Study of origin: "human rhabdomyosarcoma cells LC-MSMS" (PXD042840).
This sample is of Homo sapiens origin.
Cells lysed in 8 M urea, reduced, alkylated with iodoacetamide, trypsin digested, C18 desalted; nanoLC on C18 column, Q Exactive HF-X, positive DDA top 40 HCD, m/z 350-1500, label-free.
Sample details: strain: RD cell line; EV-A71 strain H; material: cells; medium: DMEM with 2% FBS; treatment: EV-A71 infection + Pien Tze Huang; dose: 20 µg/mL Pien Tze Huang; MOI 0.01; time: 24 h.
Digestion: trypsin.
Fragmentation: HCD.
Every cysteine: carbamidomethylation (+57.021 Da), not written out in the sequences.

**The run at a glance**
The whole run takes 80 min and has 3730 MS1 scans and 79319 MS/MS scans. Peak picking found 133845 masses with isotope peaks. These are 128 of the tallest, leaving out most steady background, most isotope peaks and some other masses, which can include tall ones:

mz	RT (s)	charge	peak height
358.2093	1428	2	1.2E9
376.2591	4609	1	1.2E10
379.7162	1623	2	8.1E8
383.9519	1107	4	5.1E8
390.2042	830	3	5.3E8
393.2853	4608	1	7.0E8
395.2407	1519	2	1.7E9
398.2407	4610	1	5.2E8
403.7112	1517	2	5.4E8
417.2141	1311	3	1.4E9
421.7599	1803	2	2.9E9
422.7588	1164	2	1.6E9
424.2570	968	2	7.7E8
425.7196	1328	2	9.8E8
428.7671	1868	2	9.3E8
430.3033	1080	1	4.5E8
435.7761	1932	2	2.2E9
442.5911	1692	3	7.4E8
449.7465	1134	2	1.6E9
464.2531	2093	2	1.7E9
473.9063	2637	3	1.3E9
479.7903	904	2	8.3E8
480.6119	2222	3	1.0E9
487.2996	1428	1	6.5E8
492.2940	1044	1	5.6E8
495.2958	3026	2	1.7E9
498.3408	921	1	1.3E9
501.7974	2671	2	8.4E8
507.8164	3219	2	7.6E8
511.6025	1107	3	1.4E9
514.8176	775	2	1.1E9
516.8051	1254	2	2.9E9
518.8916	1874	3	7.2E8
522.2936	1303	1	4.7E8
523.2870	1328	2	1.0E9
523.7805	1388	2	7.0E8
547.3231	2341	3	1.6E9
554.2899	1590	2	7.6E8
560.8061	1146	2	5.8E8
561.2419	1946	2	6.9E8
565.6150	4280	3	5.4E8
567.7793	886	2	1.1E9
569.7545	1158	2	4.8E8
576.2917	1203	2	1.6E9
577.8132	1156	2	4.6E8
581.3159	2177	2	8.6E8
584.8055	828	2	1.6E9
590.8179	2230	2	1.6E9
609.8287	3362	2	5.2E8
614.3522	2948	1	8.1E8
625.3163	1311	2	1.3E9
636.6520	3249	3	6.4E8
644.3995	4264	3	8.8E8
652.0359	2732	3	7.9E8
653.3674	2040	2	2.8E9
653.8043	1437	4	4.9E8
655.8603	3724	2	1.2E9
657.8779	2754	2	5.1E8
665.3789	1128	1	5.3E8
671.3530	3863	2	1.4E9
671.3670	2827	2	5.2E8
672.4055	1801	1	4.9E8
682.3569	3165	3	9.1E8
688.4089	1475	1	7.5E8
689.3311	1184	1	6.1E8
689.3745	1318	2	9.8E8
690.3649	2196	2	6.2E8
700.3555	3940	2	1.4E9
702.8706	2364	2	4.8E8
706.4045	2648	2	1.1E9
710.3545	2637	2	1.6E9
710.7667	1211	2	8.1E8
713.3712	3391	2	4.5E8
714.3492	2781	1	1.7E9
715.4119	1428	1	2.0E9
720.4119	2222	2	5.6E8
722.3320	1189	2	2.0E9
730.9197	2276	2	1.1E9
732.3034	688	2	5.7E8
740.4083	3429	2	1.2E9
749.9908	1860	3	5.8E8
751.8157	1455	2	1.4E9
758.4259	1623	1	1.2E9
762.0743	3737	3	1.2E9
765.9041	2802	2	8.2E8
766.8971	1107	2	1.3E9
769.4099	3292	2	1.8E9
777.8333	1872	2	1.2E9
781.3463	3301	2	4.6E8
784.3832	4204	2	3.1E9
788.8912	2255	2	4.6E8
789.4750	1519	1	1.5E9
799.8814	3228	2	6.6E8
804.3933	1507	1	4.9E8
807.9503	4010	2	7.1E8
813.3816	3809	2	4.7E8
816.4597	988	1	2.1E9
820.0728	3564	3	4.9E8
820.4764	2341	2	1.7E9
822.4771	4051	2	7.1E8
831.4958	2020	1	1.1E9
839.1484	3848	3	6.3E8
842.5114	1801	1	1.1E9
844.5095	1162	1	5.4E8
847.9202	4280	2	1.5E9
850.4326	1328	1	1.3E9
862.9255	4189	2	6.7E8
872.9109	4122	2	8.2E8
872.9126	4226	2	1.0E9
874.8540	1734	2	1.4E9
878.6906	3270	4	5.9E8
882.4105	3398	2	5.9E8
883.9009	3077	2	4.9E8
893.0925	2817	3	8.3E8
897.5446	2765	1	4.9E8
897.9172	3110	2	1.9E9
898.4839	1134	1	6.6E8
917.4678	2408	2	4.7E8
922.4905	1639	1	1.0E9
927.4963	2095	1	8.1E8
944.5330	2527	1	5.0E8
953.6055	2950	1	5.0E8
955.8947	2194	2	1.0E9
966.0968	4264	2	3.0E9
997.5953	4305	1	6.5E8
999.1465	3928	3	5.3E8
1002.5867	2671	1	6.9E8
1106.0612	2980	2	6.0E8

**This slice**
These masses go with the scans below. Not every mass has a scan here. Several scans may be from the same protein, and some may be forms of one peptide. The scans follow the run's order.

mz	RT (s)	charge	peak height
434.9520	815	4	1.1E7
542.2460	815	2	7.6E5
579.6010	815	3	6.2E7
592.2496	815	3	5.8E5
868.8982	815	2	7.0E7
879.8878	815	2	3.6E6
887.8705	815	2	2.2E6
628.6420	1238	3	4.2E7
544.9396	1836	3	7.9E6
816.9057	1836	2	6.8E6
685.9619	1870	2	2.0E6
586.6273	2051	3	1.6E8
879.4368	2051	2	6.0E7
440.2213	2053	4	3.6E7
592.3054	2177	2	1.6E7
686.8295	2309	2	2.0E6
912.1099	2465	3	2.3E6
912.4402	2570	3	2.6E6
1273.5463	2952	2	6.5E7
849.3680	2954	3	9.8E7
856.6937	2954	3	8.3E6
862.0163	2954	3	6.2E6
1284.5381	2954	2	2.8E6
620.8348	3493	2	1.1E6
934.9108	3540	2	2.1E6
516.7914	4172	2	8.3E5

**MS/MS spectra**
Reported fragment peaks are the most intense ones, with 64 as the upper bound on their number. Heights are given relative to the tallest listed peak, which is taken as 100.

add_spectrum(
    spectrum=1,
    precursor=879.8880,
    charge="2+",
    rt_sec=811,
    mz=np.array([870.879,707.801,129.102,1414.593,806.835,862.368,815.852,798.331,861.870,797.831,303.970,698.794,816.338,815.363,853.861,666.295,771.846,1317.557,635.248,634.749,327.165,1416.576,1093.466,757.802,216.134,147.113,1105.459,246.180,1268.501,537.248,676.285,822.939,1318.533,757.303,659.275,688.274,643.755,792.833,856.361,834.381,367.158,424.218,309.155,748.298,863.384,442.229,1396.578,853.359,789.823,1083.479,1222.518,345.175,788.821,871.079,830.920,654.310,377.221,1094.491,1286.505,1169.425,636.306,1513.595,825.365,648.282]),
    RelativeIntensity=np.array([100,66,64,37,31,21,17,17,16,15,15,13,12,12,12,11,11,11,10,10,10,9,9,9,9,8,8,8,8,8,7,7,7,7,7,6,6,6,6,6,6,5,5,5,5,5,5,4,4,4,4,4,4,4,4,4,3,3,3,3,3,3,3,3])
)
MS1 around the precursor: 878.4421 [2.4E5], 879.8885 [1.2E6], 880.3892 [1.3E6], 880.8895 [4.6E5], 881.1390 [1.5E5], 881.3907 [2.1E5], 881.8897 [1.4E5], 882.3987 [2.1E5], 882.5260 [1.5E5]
Peaks accounted for:
- y1-H2O, 129.102
- y1, 147.113
- internal-SK, 216.134
- y2, 246.180
- b3-H2O, 327.165
- b3, 345.175
- y3, 377.221
- b4-H2O, 424.218
- b4, 442.229
- y4, 537.248
- y5-H2O, 648.282
- y11(2+), 659.275
- y5, 666.295
- b6, 676.285
- y12-H2O(2+), 698.794
- y12(2+), 707.801
- b13-H2O(2+), 748.298
- b13(2+), 757.303
- b13(2+)+i, 757.802
- y13(2+), 771.846
- b14-H2O(2+), 797.831
- b14-NH3(2+), 798.331
- b14(2+), 806.835
- y14(2+), 815.363
- parent-H2O(2+), 870.879
- y9, 1083.479
- b10, 1093.466
- b11, 1222.518
- y11, 1317.557
- y12-H2O, 1396.578
- y12, 1414.593
- b13, 1513.595
Best hit: ESKPPDSSKDECMVK and a sodium ion in place of a proton (+21.982 Da), position not fixed by the fragments
Confidence: 0.90
From: Serotransferrin (TF, Q29443, Bos taurus), a common contaminant

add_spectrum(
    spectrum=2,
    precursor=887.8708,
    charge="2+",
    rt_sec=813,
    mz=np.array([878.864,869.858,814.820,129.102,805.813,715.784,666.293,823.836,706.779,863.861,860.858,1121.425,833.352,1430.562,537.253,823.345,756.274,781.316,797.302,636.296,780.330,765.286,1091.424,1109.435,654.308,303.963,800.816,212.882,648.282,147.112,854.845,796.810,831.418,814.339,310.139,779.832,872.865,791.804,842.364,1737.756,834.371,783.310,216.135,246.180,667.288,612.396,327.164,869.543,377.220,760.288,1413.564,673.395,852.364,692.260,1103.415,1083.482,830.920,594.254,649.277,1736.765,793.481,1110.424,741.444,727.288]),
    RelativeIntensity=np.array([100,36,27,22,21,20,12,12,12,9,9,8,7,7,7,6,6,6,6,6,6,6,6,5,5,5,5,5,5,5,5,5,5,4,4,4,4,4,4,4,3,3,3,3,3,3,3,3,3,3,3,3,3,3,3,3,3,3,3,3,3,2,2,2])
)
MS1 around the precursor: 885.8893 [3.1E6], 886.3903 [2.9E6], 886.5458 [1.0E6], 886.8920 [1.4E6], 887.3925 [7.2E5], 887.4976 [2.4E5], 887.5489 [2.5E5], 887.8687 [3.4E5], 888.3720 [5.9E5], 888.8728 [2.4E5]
Against scan 1, the neutral mass is about 15.97 Da heavier. The peaks in common include scan 1's y1, y2, y3, y4, y5 and y9. Shifted by that mass, divided by the ion's charge: that scan's b6 to 692.260, b10 to 1109.435, b13(2+) to 765.286, b14(2+) to 814.820, y12 to 1430.562.
Peaks accounted for:
- y1-H2O, 129.102
- y1, 147.112
- internal-SK, 216.135
- y2, 246.180
- b3-H2O, 327.164
- y3, 377.220
- y4, 537.253
- y5-H2O, 648.282
- y5-NH3, 649.277
- y5, 666.293
- b6, 692.260
- y12-H2O(2+), 706.779
- y12(2+), 715.784
- b13-H2O(2+), 756.274
- b13(2+), 765.286
- y13(2+), 779.832
- y13(2+)+i, 780.330
- y6, 781.316
- b14-H2O(2+), 805.813
- y14-H2O(2+), 814.339
- b14(2+), 814.820
- y14(2+), 823.345
- parent-H2O(2+), 878.864
- y9, 1083.482
- b10-H2O, 1091.424
- b10, 1109.435
- y12, 1430.562
Best hit: ESKPPDSSKDECMVK + a calcium ion in place of two protons (+37.947 Da) (site open)
Confidence: 0.90
From: Serotransferrin (TF, Q29443, Bos taurus), a common contaminant

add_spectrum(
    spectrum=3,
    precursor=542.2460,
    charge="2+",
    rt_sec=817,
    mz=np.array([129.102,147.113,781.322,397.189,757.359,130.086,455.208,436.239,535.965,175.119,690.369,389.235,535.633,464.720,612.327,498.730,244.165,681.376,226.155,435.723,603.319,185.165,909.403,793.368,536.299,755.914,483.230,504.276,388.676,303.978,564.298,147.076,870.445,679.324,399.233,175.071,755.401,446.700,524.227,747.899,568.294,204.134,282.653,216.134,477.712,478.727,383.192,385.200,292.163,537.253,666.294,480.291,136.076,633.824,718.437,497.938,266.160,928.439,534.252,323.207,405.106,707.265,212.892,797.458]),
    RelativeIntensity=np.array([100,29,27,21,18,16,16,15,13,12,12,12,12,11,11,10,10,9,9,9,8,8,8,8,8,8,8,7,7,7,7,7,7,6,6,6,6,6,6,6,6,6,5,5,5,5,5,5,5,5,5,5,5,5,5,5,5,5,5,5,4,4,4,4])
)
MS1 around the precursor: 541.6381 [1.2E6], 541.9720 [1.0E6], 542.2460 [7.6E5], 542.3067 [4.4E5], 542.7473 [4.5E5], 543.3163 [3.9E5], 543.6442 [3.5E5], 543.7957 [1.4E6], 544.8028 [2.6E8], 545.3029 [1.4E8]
Against scan 1, the neutral mass is about 675.28 Da lighter. The two peak together, so the shorter may have broken off the longer in the ion source. Recurring here: that scan's y1, y4 and y5.
Peaks accounted for:
- y1-H2O, 129.102
- y1-NH3, 130.086
- a2, 147.076
- y1, 147.113
- b2, 175.071
- internal-DEC, 405.106
- y7-NH3(2+), 446.700
- y7(2+), 455.208
- y8(2+), 498.730
- y4, 537.253
- y5, 666.294
- b6, 707.265
- y6, 781.322
Best hit: SSKDECMVK
Confidence: 0.99
From: Serotransferrin (TF, Q29443, Bos taurus), a common contaminant

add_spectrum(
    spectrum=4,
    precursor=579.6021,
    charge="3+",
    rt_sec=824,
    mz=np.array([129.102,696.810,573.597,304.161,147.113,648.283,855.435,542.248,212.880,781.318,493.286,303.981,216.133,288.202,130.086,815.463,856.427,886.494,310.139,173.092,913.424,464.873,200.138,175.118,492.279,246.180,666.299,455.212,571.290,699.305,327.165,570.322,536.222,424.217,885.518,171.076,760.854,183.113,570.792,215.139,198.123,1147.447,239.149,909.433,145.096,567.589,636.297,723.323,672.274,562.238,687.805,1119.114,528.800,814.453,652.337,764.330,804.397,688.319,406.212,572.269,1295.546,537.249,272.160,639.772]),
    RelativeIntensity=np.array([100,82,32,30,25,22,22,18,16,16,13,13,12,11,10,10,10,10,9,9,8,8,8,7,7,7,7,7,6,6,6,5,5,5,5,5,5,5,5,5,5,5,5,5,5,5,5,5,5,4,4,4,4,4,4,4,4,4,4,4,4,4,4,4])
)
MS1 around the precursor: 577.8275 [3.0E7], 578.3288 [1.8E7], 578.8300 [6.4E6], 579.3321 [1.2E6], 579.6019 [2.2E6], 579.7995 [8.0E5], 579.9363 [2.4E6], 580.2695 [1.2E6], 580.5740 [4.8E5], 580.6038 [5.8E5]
Against scan 1, the neutral mass is about 21.98 Da lighter. Shared peaks include scan 1's y1, y2, y4 and y5. Shifted by that mass, divided by the ion's charge: scan 1's y11(2+) to 648.283, y12(2+) to 696.810, y13(2+) to 760.854.
Peaks accounted for:
- y1-H2O, 129.102
- y1-NH3, 130.086
- y1, 147.113
- b3(2+), 173.092
- internal-SK-H2O, 198.123
- internal-SK, 216.133
- y2, 246.180
- internal-PPD, 310.139
- b3-H2O, 327.165
- b4-H2O, 424.217
- y7(2+), 455.212
- y12(3+), 464.873
- y4, 537.249
- y9(2+), 542.248
- parent-H2O(3+), 573.597
- b6-H2O, 636.297
- y11-NH3(2+), 639.772
- y11(2+), 648.283
- y5, 666.299
- b12-NH3(2+), 672.274
- y12-H2O(2+), 687.805
- y12(2+), 696.810
- b7-H2O, 723.323
- y13(2+), 760.854
- y6, 781.318
- y7, 909.433
- y11, 1295.546
Best hit: ESKPPDSSKDECMVK
Confidence: 0.99
From: Serotransferrin (TF, Q29443, Bos taurus), a common contaminant

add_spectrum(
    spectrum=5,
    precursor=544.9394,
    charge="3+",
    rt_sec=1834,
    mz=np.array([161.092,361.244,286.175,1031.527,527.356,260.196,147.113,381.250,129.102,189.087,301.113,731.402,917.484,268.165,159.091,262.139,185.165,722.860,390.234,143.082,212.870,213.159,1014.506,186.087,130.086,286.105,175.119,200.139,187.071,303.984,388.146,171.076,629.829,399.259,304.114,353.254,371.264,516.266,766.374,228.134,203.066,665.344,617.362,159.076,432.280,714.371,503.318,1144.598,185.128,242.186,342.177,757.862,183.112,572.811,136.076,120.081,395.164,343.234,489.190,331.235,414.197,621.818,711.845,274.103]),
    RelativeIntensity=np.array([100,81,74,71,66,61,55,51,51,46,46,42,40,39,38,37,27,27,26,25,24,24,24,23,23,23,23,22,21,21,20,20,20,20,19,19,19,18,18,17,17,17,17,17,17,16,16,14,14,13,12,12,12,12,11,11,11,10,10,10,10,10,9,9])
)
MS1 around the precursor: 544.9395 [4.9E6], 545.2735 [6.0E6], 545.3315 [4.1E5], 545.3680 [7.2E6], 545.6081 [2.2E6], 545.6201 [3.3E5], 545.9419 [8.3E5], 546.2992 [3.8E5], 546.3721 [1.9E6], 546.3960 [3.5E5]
Peaks accounted for:
- y1-H2O, 129.102
- y1-NH3, 130.086
- y1, 147.113
- internal-DA-CO, 159.076
- Imm-W, 159.091
- a2, 161.092
- b2-H2O, 171.076
- internal-AN, 186.087
- internal-DA, 187.071
- b2, 189.087
- internal-NI-CO, 200.139
- internal-SD, 203.066
- internal-NI, 228.134
- internal-LK, 242.186
- y2, 262.139
- internal-SDA, 274.103
- b3-H2O, 286.105
- internal-DAN, 301.113
- b3, 304.114
- internal-NIN, 342.177
- internal-SDAN, 388.146
- y3, 390.234
- internal-DANI, 414.197
- b5, 489.190
- y4, 503.318
- y8(2+), 516.266
- y9(2+), 572.811
- y5, 617.362
- y10(2+), 629.829
- y11(2+), 665.344
- y6-NH3, 714.371
- y12(2+), 722.860
- y6, 731.402
- y13-NH3(2+), 757.862
- y13(2+), 766.374
- y7, 917.484
- y8-NH3, 1014.506
- y8, 1031.527
- y9, 1144.598
Best hit: TSDANINWNNLKDK
Confidence: 0.99
From: Serotransferrin (TF, Q29443, Bos taurus), a common contaminant

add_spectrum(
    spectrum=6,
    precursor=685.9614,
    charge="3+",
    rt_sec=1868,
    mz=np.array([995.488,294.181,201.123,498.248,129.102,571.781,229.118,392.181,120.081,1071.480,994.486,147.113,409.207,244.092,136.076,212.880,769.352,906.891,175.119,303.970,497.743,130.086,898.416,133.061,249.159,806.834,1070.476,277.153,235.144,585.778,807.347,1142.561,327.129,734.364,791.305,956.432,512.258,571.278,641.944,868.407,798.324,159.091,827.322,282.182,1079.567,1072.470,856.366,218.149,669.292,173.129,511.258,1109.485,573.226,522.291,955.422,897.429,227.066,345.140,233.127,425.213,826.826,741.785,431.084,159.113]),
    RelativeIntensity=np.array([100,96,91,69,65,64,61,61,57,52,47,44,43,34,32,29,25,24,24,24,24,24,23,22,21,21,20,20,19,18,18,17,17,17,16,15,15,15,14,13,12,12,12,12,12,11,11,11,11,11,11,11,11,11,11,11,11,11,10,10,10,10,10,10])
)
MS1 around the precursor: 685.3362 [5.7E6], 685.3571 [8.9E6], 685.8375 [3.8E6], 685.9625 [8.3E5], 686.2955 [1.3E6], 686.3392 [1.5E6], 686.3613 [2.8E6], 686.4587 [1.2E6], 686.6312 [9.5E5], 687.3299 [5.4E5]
Peaks accounted for:
- y1-H2O, 129.102
- y1-NH3, 130.086
- y1, 147.113
- Imm-W, 159.091
- y2-NH3, 201.123
- y2, 218.149
- b2-NH3, 227.066
- b2, 244.092
- b3-H2O, 327.129
- b3, 345.140
- y13-NH3(2+), 741.785
- y14-NH3(2+), 798.324
- y14(2+), 806.834
- y15(2+), 856.366
- y16(2+), 906.891
Best hit: DQTVIQNTDGNNNEAWAK, carrying a calcium ion in place of two protons (+37.947 Da) at an undetermined site
Confidence: 0.40
Could also be: none of these (confidence 0.60)
From: Serotransferrin (TF, Q29443, Bos taurus), a common contaminant, if the peptide is right

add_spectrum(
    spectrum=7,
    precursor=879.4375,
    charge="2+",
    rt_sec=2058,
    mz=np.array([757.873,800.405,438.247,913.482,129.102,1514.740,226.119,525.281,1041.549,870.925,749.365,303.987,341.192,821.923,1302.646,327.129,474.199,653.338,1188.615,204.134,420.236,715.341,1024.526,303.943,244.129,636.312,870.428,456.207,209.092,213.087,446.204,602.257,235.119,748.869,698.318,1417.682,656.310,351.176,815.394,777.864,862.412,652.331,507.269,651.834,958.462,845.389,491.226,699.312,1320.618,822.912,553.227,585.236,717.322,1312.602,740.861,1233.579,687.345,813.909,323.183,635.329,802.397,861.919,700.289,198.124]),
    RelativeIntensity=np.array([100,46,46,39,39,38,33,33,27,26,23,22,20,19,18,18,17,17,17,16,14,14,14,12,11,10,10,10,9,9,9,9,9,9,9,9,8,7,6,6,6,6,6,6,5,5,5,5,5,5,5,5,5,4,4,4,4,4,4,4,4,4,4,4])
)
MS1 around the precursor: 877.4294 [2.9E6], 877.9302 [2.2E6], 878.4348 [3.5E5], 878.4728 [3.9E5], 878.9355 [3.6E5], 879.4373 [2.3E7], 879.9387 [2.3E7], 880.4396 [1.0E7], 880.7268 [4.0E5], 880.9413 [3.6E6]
Peaks accounted for:
- y1-H2O, 129.102
- y2, 204.134
- internal-PD, 213.087
- b2-H2O, 226.119
- internal-PH, 235.119
- b2, 244.129
- y3-H2O, 323.183
- internal-PDN, 327.129
- y3, 341.192
- y4-H2O, 420.236
- y4, 438.247
- b4, 456.207
- internal-PDNF, 474.199
- y5-H2O, 507.269
- y5, 525.281
- b5-NH3, 553.227
- internal-PDNFQ, 602.257
- y6-H2O, 635.329
- y6-NH3, 636.312
- y11(2+), 651.834
- y11(2+)+i, 652.331
- y6, 653.338
- b6-H2O, 699.312
- b6-NH3, 700.289
- internal-PDNFQL, 715.341
- b6, 717.322
- y13-H2O(2+), 748.869
- y13-NH3(2+), 749.365
- y13(2+), 757.873
- b13(2+), 777.864
- y7, 800.405
- y14(2+), 821.923
- b7, 845.389
- parent-H2O(2+), 870.428
- parent-NH3(2+), 870.925
- y8, 913.482
- b8, 958.462
- y9-NH3, 1024.526
- y9, 1041.549
- y10, 1188.615
- b10, 1233.579
- y11, 1302.646
- b11, 1320.618
- b12, 1417.682
- y13, 1514.740
Best hit: DKPDNFQLFQSPHGK
Confidence: 0.99
From: Serotransferrin (TF, Q29443, Bos taurus), a common contaminant

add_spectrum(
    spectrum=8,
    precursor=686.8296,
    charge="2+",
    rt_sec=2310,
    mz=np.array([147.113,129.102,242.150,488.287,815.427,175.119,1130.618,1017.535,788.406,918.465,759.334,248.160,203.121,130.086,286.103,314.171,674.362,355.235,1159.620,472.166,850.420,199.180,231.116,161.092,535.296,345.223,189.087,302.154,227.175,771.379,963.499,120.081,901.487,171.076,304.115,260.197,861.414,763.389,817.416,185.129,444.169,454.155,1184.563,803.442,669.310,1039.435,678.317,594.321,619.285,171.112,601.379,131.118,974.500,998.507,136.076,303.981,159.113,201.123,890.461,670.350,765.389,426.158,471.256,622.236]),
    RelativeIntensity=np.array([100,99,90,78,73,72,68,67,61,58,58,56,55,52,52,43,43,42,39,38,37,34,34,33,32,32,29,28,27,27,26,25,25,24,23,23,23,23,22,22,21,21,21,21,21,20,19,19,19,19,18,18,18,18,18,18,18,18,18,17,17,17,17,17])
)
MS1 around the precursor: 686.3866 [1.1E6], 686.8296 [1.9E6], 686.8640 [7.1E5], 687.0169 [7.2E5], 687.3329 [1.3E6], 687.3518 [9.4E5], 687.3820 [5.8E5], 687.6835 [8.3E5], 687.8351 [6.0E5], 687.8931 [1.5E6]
Against scan 5, this peptide measures about 260.15 Da lighter. Recurring here: scan 5's b2, b3 and y1.
Peaks accounted for:
- y1-H2O, 129.102
- y1-NH3, 130.086
- y1, 147.113
- a2, 161.092
- b2-H2O, 171.076
- b2, 189.087
- y2, 260.197
- b3-H2O, 286.103
- b3, 304.115
- b5-H2O, 454.155
- y4-NH3, 471.256
- b5, 472.166
- y4, 488.287
- y5, 674.362
- parent-NH3(2+), 678.317
- y6-NH3, 771.379
- y6, 788.406
- y7, 901.487
- y8, 998.507
- y10, 1184.563
Best hit: TSDAN[-17.0265]INWNNLK
Confidence: 0.75
Could also be: none of these (confidence 0.25)
From: Serotransferrin (TF, Q29443, Bos taurus), a common contaminant, if the peptide is right

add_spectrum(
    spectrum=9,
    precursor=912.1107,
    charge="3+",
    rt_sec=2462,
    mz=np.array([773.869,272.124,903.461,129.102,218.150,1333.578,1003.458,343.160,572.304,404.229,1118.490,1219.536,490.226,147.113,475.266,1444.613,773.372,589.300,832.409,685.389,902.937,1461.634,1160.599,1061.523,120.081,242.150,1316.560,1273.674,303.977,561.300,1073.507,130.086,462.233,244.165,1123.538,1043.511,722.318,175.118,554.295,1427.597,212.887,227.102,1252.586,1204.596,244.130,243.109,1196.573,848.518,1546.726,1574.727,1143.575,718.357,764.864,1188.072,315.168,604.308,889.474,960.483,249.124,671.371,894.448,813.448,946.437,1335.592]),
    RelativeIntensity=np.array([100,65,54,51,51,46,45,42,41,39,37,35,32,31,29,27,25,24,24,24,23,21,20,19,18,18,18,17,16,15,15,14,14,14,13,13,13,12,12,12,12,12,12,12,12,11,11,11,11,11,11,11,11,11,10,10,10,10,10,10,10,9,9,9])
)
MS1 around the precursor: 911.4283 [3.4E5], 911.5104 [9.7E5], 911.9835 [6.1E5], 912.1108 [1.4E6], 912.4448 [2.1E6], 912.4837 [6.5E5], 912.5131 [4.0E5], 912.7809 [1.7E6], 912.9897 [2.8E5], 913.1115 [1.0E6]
Peaks accounted for:
- Imm-F, 120.081
- y1-H2O, 129.102
- y1-NH3, 130.086
- y1, 147.113
- y2, 218.150
- internal-IQ, 242.150
- internal-QN, 243.109
- a3, 244.130
- b3, 272.124
- a4, 315.168
- b4, 343.160
- y3, 404.229
- a5, 462.233
- y4, 475.266
- b5, 490.226
- a6, 561.300
- b6, 589.300
- y5, 604.308
- y6, 718.357
- y13-H2O(2+), 722.318
- b8, 832.409
- y8, 946.437
- b9, 960.483
- y9, 1003.458
- b10-H2O, 1043.511
- b10, 1061.523
- y19(2+), 1073.507
- y10, 1118.490
- b11-NH3, 1143.575
- b11, 1160.599
- y21-NH3(2+), 1188.072
- y21(2+), 1196.573
- y11, 1219.536
- b12, 1273.674
- y12-NH3, 1316.560
- y12, 1333.578
- y13-NH3, 1444.613
- y13, 1461.634
- y14, 1574.727
Best hit: GDVAFVKDQTVIQNTDGNNNEAWAK
Confidence: 0.99
From: Serotransferrin (TF, Q29443, Bos taurus), a common contaminant

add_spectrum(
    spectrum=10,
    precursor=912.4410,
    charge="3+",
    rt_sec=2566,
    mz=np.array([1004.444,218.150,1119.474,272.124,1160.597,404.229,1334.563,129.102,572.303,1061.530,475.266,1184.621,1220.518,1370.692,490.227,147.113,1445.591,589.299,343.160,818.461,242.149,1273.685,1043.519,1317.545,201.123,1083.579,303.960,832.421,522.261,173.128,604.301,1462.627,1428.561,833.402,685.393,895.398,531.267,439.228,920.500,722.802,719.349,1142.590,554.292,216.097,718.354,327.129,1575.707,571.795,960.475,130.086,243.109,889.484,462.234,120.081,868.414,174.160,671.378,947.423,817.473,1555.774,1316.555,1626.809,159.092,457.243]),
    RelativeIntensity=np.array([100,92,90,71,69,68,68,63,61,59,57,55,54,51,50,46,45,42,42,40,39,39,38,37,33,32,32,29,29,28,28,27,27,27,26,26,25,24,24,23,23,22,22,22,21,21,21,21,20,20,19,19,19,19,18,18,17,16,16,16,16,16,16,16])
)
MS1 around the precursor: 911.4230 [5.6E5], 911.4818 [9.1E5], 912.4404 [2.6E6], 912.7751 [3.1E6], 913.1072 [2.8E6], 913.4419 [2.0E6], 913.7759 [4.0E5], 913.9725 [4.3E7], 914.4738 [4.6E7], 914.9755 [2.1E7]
Relative to scan 9, the neutral mass is about 0.99 Da heavier. Shared peaks include that scan's b10, b11, b12, y1, y2, y3, y4 and y6. Moved by the same mass: that scan's y8 to 947.423, y9 to 1004.444, y10 to 1119.474, y11 to 1220.518, y12 to 1334.563.
Peaks accounted for:
- Imm-F, 120.081
- y1-H2O, 129.102
- y1-NH3, 130.086
- y1, 147.113
- Imm-W, 159.092
- y2-NH3, 201.123
- internal-NT, 216.097
- y2, 218.150
- internal-IQ, 242.149
- internal-QN, 243.109
- b3, 272.124
- b4, 343.160
- y3, 404.229
- internal-IQNT, 457.243
- a5, 462.234
- y4, 475.266
- b5, 490.227
- b10-H2O(2+), 522.261
- b10(2+), 531.267
- b11-H2O(2+), 571.795
- b6, 589.299
- y6, 718.354
- y13-H2O(2+), 722.802
- b8, 832.421
- y8, 947.423
- b9, 960.475
- y9, 1004.444
- b10-H2O, 1043.519
- b10, 1061.530
- y10, 1119.474
- b11-H2O, 1142.590
- b11, 1160.597
- y11, 1220.518
- b12, 1273.685
- y12-H2O, 1316.555
- y12-NH3, 1317.545
- y12, 1334.563
- y13-NH3, 1445.591
- y13, 1462.627
- y14, 1575.707
Best hit: GDVAFVKDQTVIQNTDGNN[+0.9840]NEAWAK
Confidence: 0.55
Could also be: GDVAFVKDQTVIQNTDGN[+0.9840]NNEAWAK (confidence 0.25); GDVAFVKDQTVIQNTDGNNN[+0.9840]EAWAK (confidence 0.15)
From: Serotransferrin (TF, Q29443, Bos taurus), a common contaminant

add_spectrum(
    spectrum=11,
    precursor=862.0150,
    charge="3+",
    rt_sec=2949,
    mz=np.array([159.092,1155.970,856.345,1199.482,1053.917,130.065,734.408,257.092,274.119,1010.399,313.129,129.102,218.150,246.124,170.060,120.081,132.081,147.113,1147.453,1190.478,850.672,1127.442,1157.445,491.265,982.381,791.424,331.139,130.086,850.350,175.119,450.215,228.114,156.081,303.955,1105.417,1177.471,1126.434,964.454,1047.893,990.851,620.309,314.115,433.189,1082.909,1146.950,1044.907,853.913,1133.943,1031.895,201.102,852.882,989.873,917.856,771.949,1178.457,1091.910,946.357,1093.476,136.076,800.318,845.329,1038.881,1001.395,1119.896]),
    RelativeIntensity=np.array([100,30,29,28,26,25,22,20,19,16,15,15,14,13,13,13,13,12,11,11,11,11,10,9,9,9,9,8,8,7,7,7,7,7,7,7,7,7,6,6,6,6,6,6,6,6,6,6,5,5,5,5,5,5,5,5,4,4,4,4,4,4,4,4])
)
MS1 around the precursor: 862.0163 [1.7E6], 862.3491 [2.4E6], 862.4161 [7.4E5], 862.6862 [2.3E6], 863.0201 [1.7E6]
Peaks accounted for:
- Imm-F, 120.081
- y1-H2O, 129.102
- y1-NH3, 130.086
- y1, 147.113
- Imm-W, 159.092
- y2, 218.150
- a2, 246.124
- b2, 274.119
- b3-H2O, 313.129
- b3, 331.139
- y4, 491.265
- y5, 620.309
- parent-NH3(3+), 856.345
- y15(2+), 917.856
- y8, 964.454
- y18-H2O(2+), 1001.395
- y18(2+), 1010.399
- y19-H2O(2+), 1044.907
- y19(2+), 1053.917
- y9, 1093.476
- y20(2+), 1127.442
- y21-H2O(2+), 1146.950
- y21-NH3(2+), 1147.453
- y21(2+), 1155.970
- y22-H2O(2+), 1190.478
- y22(2+), 1199.482
Best hit: WSGFSGGAIECETAENTEECIAK plus a calcium ion in place of two protons (+37.947 Da), site not determined
Confidence: 0.90
From: Serotransferrin (TF, Q29443, Bos taurus), a common contaminant

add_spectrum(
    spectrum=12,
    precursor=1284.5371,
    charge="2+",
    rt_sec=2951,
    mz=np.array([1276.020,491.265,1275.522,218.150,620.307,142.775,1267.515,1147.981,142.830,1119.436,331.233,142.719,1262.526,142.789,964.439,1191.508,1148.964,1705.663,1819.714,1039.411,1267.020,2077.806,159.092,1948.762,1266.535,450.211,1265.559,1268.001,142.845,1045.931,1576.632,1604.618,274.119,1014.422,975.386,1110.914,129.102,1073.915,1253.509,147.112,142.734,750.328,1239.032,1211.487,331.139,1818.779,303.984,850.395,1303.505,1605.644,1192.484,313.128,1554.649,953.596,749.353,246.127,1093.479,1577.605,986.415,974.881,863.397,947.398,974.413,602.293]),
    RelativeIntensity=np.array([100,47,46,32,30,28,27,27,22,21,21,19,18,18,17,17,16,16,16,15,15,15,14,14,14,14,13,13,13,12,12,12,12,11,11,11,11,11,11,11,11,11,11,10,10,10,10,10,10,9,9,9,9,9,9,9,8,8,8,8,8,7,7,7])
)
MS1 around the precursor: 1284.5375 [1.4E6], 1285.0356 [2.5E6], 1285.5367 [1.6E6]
Compared with scan 11, this peptide measures about 15.96 Da lighter. The peaks in common include that scan's b2, b3, y1, y2, y4, y5, y8 and y9. Moved by the same mass, divided by the ion's charge: scan 11's y19(2+) to 1045.931, y21(2+) to 1147.981, y22(2+) to 1191.508.
Peaks accounted for:
- y1-H2O, 129.102
- y1, 147.112
- Imm-W, 159.092
- y2, 218.150
- a2, 246.127
- b2, 274.119
- b3-H2O, 313.128
- b3, 331.139
- y3, 331.233
- y4, 491.265
- y5-H2O, 602.293
- y5, 620.307
- y6, 749.353
- b8, 750.328
- y7, 850.395
- b9, 863.397
- y8-NH3, 947.398
- y8, 964.439
- y19(2+), 1045.931
- y9, 1093.479
- y21(2+), 1147.981
- y22(2+), 1191.508
- y11, 1265.559
- parent-H2O(2+), 1275.522
- parent-NH3(2+), 1276.020
- b12, 1303.505
- y13, 1576.632
- b15, 1604.618
- y14, 1705.663
- y15, 1818.779
- b17, 1819.714
- b18, 1948.762
- b19, 2077.806
Best hit: WSGFSGGAIECETAENTEECIAK with a sodium ion in place of a proton (+21.982 Da); the site is not settled
Confidence: 0.90
From: Serotransferrin (TF, Q29443, Bos taurus), a common contaminant

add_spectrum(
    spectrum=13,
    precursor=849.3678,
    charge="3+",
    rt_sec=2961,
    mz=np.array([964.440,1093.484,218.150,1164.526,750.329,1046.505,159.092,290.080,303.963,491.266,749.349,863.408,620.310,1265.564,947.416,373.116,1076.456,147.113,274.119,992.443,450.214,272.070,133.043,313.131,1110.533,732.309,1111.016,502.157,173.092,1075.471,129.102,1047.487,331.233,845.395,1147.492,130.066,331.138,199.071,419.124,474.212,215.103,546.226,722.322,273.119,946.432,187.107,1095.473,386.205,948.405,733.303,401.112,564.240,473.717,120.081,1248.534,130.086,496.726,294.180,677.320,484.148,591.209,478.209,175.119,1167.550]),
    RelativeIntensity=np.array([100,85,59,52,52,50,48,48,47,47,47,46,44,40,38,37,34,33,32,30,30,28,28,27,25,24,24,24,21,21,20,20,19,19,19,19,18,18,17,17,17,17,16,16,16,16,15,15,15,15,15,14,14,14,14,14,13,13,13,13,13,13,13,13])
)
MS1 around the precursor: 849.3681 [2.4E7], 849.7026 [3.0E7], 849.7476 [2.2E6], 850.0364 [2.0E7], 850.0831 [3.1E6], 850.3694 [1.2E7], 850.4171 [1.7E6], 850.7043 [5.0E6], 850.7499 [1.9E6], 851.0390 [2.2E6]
Relative to scan 12, this peptide measures about 21.98 Da lighter. Recurring here: that scan's y2, y3, y4, y5, y6, y8, y9 and y11.
Peaks accounted for:
- Imm-F, 120.081
- y1-H2O, 129.102
- y1-NH3, 130.086
- Imm-C(cam), 133.043
- y1, 147.113
- Imm-W, 159.092
- internal-TA, 173.092
- y2, 218.150
- internal-EC-H2O, 272.070
- internal-SGGA, 273.119
- b2, 274.119
- internal-EC, 290.080
- b3-H2O, 313.131
- b3, 331.138
- y3, 331.233
- internal-ECE-H2O, 401.112
- internal-ECE, 419.124
- a4, 450.214
- y8-H2O(2+), 473.717
- y8-NH3(2+), 474.212
- b4, 478.209
- y4, 491.266
- y5, 620.310
- a8, 722.322
- b8-H2O, 732.309
- y6, 749.349
- b8, 750.329
- b9-H2O, 845.395
- b9, 863.408
- y8-H2O, 946.432
- y8-NH3, 947.416
- y8, 964.440
- b10, 992.443
- y9-H2O, 1075.471
- y9-NH3, 1076.456
- y9, 1093.484
- y10-NH3, 1147.492
- y10, 1164.526
- y11-NH3, 1248.534
- y11, 1265.564
Best hit: WSGFSGGAIECETAENTEECIAK
Confidence: 0.98
From: Serotransferrin (TF, Q29443, Bos taurus), a common contaminant

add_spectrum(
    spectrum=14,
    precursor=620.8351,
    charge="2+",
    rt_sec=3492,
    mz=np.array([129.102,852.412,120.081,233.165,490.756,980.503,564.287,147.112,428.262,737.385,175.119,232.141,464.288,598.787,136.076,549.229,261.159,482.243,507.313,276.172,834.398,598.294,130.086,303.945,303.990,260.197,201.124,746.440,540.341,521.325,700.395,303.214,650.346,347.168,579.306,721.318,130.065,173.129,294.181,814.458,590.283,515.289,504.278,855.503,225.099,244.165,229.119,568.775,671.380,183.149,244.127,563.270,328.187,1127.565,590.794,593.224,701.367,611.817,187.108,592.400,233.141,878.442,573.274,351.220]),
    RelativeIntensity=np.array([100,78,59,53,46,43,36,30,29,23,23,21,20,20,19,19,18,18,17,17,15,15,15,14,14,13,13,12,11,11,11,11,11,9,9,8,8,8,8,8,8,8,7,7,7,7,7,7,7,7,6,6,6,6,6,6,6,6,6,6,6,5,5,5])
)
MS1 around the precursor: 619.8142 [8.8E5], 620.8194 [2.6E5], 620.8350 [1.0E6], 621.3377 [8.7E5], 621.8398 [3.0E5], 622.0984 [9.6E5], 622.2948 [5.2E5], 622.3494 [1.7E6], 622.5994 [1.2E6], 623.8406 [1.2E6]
Peaks accounted for:
- Imm-F, 120.081
- y1-H2O, 129.102
- y1-NH3, 130.086
- y1, 147.112
- a2, 233.165
- internal-KD, 244.127
- y2, 260.197
- b2, 261.159
- internal-FK, 276.172
- y4, 464.288
- y9-NH3(2+), 482.243
- y9(2+), 490.756
- b4, 504.278
- y10(2+), 564.287
- y5, 579.306
- parent-H2O(2+), 611.817
- y6, 650.346
- y7, 737.385
- b8, 834.398
- y8, 852.412
- y9, 980.503
- y10, 1127.565
Best hit: LFKDSADGFLK
Confidence: 0.99
From: Serotransferrin (TF, Q29443, Bos taurus), a common contaminant

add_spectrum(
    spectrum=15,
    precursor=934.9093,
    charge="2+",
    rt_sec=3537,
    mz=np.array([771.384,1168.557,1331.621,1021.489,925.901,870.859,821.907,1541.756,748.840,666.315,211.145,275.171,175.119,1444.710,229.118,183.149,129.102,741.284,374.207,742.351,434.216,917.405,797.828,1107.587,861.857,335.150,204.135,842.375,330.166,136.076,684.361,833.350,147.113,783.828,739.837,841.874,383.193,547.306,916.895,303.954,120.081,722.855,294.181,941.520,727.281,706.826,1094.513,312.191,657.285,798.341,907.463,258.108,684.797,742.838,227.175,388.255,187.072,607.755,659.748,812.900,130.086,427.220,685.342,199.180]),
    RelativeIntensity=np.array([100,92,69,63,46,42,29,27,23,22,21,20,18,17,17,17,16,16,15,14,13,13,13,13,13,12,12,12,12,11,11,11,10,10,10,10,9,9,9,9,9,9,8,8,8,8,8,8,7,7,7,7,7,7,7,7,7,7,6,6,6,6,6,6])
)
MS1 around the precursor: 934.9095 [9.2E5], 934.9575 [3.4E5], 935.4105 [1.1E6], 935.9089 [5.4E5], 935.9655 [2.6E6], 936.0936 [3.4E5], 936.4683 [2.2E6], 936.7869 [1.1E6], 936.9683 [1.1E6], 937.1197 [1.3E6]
Peaks accounted for:
- y1-H2O, 129.102
- y1-NH3, 130.086
- Imm-Y, 136.076
- y1, 147.113
- b2, 187.072
- y2, 204.135
- b3, 258.108
- y3, 275.171
- y4, 388.255
- y14-H2O(2+), 739.837
- y14(2+), 748.840
- y16-NH3(2+), 833.350
- y16(2+), 841.874
- y16(2+)+i, 842.375
- parent-H2O(2+), 925.901
- y9, 941.520
Best hit: GEADAMSLDGGYLYIAGK + a calcium ion in place of two protons (+37.947 Da) (site open)
Confidence: 0.40
Could also be: none of these (confidence 0.60)
From: Serotransferrin (TF, Q29443, Bos taurus), a common contaminant, if the peptide is right

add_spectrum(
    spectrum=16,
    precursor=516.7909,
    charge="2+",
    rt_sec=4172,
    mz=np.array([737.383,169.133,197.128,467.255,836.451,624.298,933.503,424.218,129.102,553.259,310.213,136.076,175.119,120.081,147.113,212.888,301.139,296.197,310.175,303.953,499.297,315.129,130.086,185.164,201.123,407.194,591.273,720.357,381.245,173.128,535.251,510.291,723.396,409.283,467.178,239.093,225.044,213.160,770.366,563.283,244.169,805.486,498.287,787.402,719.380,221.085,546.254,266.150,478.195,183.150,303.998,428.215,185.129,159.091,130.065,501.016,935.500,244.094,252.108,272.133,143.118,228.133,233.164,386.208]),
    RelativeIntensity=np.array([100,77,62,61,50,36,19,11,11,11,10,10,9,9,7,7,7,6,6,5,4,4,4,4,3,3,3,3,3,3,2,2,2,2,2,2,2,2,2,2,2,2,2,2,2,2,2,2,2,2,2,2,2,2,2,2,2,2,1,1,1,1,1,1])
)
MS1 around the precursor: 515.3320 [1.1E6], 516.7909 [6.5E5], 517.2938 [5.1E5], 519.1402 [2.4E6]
Peaks accounted for:
- y1-H2O, 129.102
- y1-NH3, 130.086
- Imm-Y, 136.076
- y1, 147.113
- a2, 169.133
- internal-LA, 185.129
- internal-VL-CO, 185.164
- b2, 197.128
- internal-VL, 213.160
- internal-EN, 244.094
- b3, 296.197
- y2, 310.175
- internal-PVL, 310.213
- internal-AEN, 315.129
- y3-NH3, 407.194
- b4, 409.283
- y3, 424.218
- internal-LAEN, 428.215
- y8(2+), 467.255
- internal-AENY, 478.195
- internal-PVLAE, 510.291
- y4-H2O, 535.251
- y4, 553.259
- y5, 624.298
- y6-NH3, 720.357
- y6, 737.383
- y7, 836.451
- y8, 933.503
Best hit: VPVLAENYK
Confidence: 0.99
From: Serotransferrin (TF, Q29443, Bos taurus), a common contaminant

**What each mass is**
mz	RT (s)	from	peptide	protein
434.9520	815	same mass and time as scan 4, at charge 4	ESKPPDSSKDECMVK	TF of Bos taurus, a contaminant
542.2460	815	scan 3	SSKDECMVK	TF of Bos taurus, a contaminant
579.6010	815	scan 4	ESKPPDSSKDECMVK	TF of Bos taurus, a contaminant
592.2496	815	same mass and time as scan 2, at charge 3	ESKPPDSSKDECMVK with a calcium ion in place of two protons (+37.947 Da) (unlocalised)	TF of Bos taurus, a contaminant
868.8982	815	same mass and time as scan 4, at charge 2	ESKPPDSSKDECMVK	TF of Bos taurus, a contaminant
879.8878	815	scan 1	ESKPPDSSKDECMVK plus a sodium ion in place of a proton (+21.982 Da), site not determined	TF of Bos taurus, a contaminant
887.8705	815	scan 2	ESKPPDSSKDECMVK with a calcium ion in place of two protons (+37.947 Da); the site is not settled	TF of Bos taurus, a contaminant
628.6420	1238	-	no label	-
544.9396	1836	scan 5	TSDANINWNNLKDK	TF of Bos taurus, a contaminant
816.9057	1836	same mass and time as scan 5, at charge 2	TSDANINWNNLKDK	TF of Bos taurus, a contaminant
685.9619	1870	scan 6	DQTVIQNTDGNNNEAWAK with a calcium ion in place of two protons (+37.947 Da); the site is not settled (only a guess)	TF of Bos taurus, a contaminant, if the peptide is right
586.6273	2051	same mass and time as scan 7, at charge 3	DKPDNFQLFQSPHGK	TF of Bos taurus, a contaminant
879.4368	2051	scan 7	DKPDNFQLFQSPHGK	TF of Bos taurus, a contaminant
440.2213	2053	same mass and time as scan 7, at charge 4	DKPDNFQLFQSPHGK	TF of Bos taurus, a contaminant
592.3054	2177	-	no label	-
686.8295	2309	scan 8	TSDAN[-17.0265]INWNNLK (uncertain)	TF of Bos taurus, a contaminant, if the peptide is right
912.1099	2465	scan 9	GDVAFVKDQTVIQNTDGNNNEAWAK	TF of Bos taurus, a contaminant
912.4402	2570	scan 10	GDVAFVKDQTVIQNTDGNN[+0.9840]NEAWAK (site uncertain)	TF of Bos taurus, a contaminant
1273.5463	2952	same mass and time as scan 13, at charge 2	WSGFSGGAIECETAENTEECIAK	TF of Bos taurus, a contaminant
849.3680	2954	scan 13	WSGFSGGAIECETAENTEECIAK	TF of Bos taurus, a contaminant
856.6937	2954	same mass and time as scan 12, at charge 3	WSGFSGGAIECETAENTEECIAK and a sodium ion in place of a proton (+21.982 Da), position not fixed by the fragments	TF of Bos taurus, a contaminant
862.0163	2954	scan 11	WSGFSGGAIECETAENTEECIAK, carrying a calcium ion in place of two protons (+37.947 Da) at an undetermined site	TF of Bos taurus, a contaminant
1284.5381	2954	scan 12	WSGFSGGAIECETAENTEECIAK with a sodium ion in place of a proton (+21.982 Da) (unlocalised)	TF of Bos taurus, a contaminant
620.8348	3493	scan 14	LFKDSADGFLK	TF of Bos taurus, a contaminant
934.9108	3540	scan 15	GEADAMSLDGGYLYIAGK, carrying a calcium ion in place of two protons (+37.947 Da) at an undetermined site (only a guess)	TF of Bos taurus, a contaminant, if the peptide is right
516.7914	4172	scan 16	VPVLAENYK	TF of Bos taurus, a contaminant

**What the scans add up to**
- Scans 1, 2, 3, 4, 5, 7, 9, 10, 11, 12, 13, 14 and 16: 8 peptides of Serotransferrin (TF, Q29443, Bos taurus), a common contaminant. These scans cover residues 300-314, 317-327, 351-365, 380-402, 427-435, 457-470 and 554-578 of its 704 residues. Scans 6, 8 and 15 may belong here too.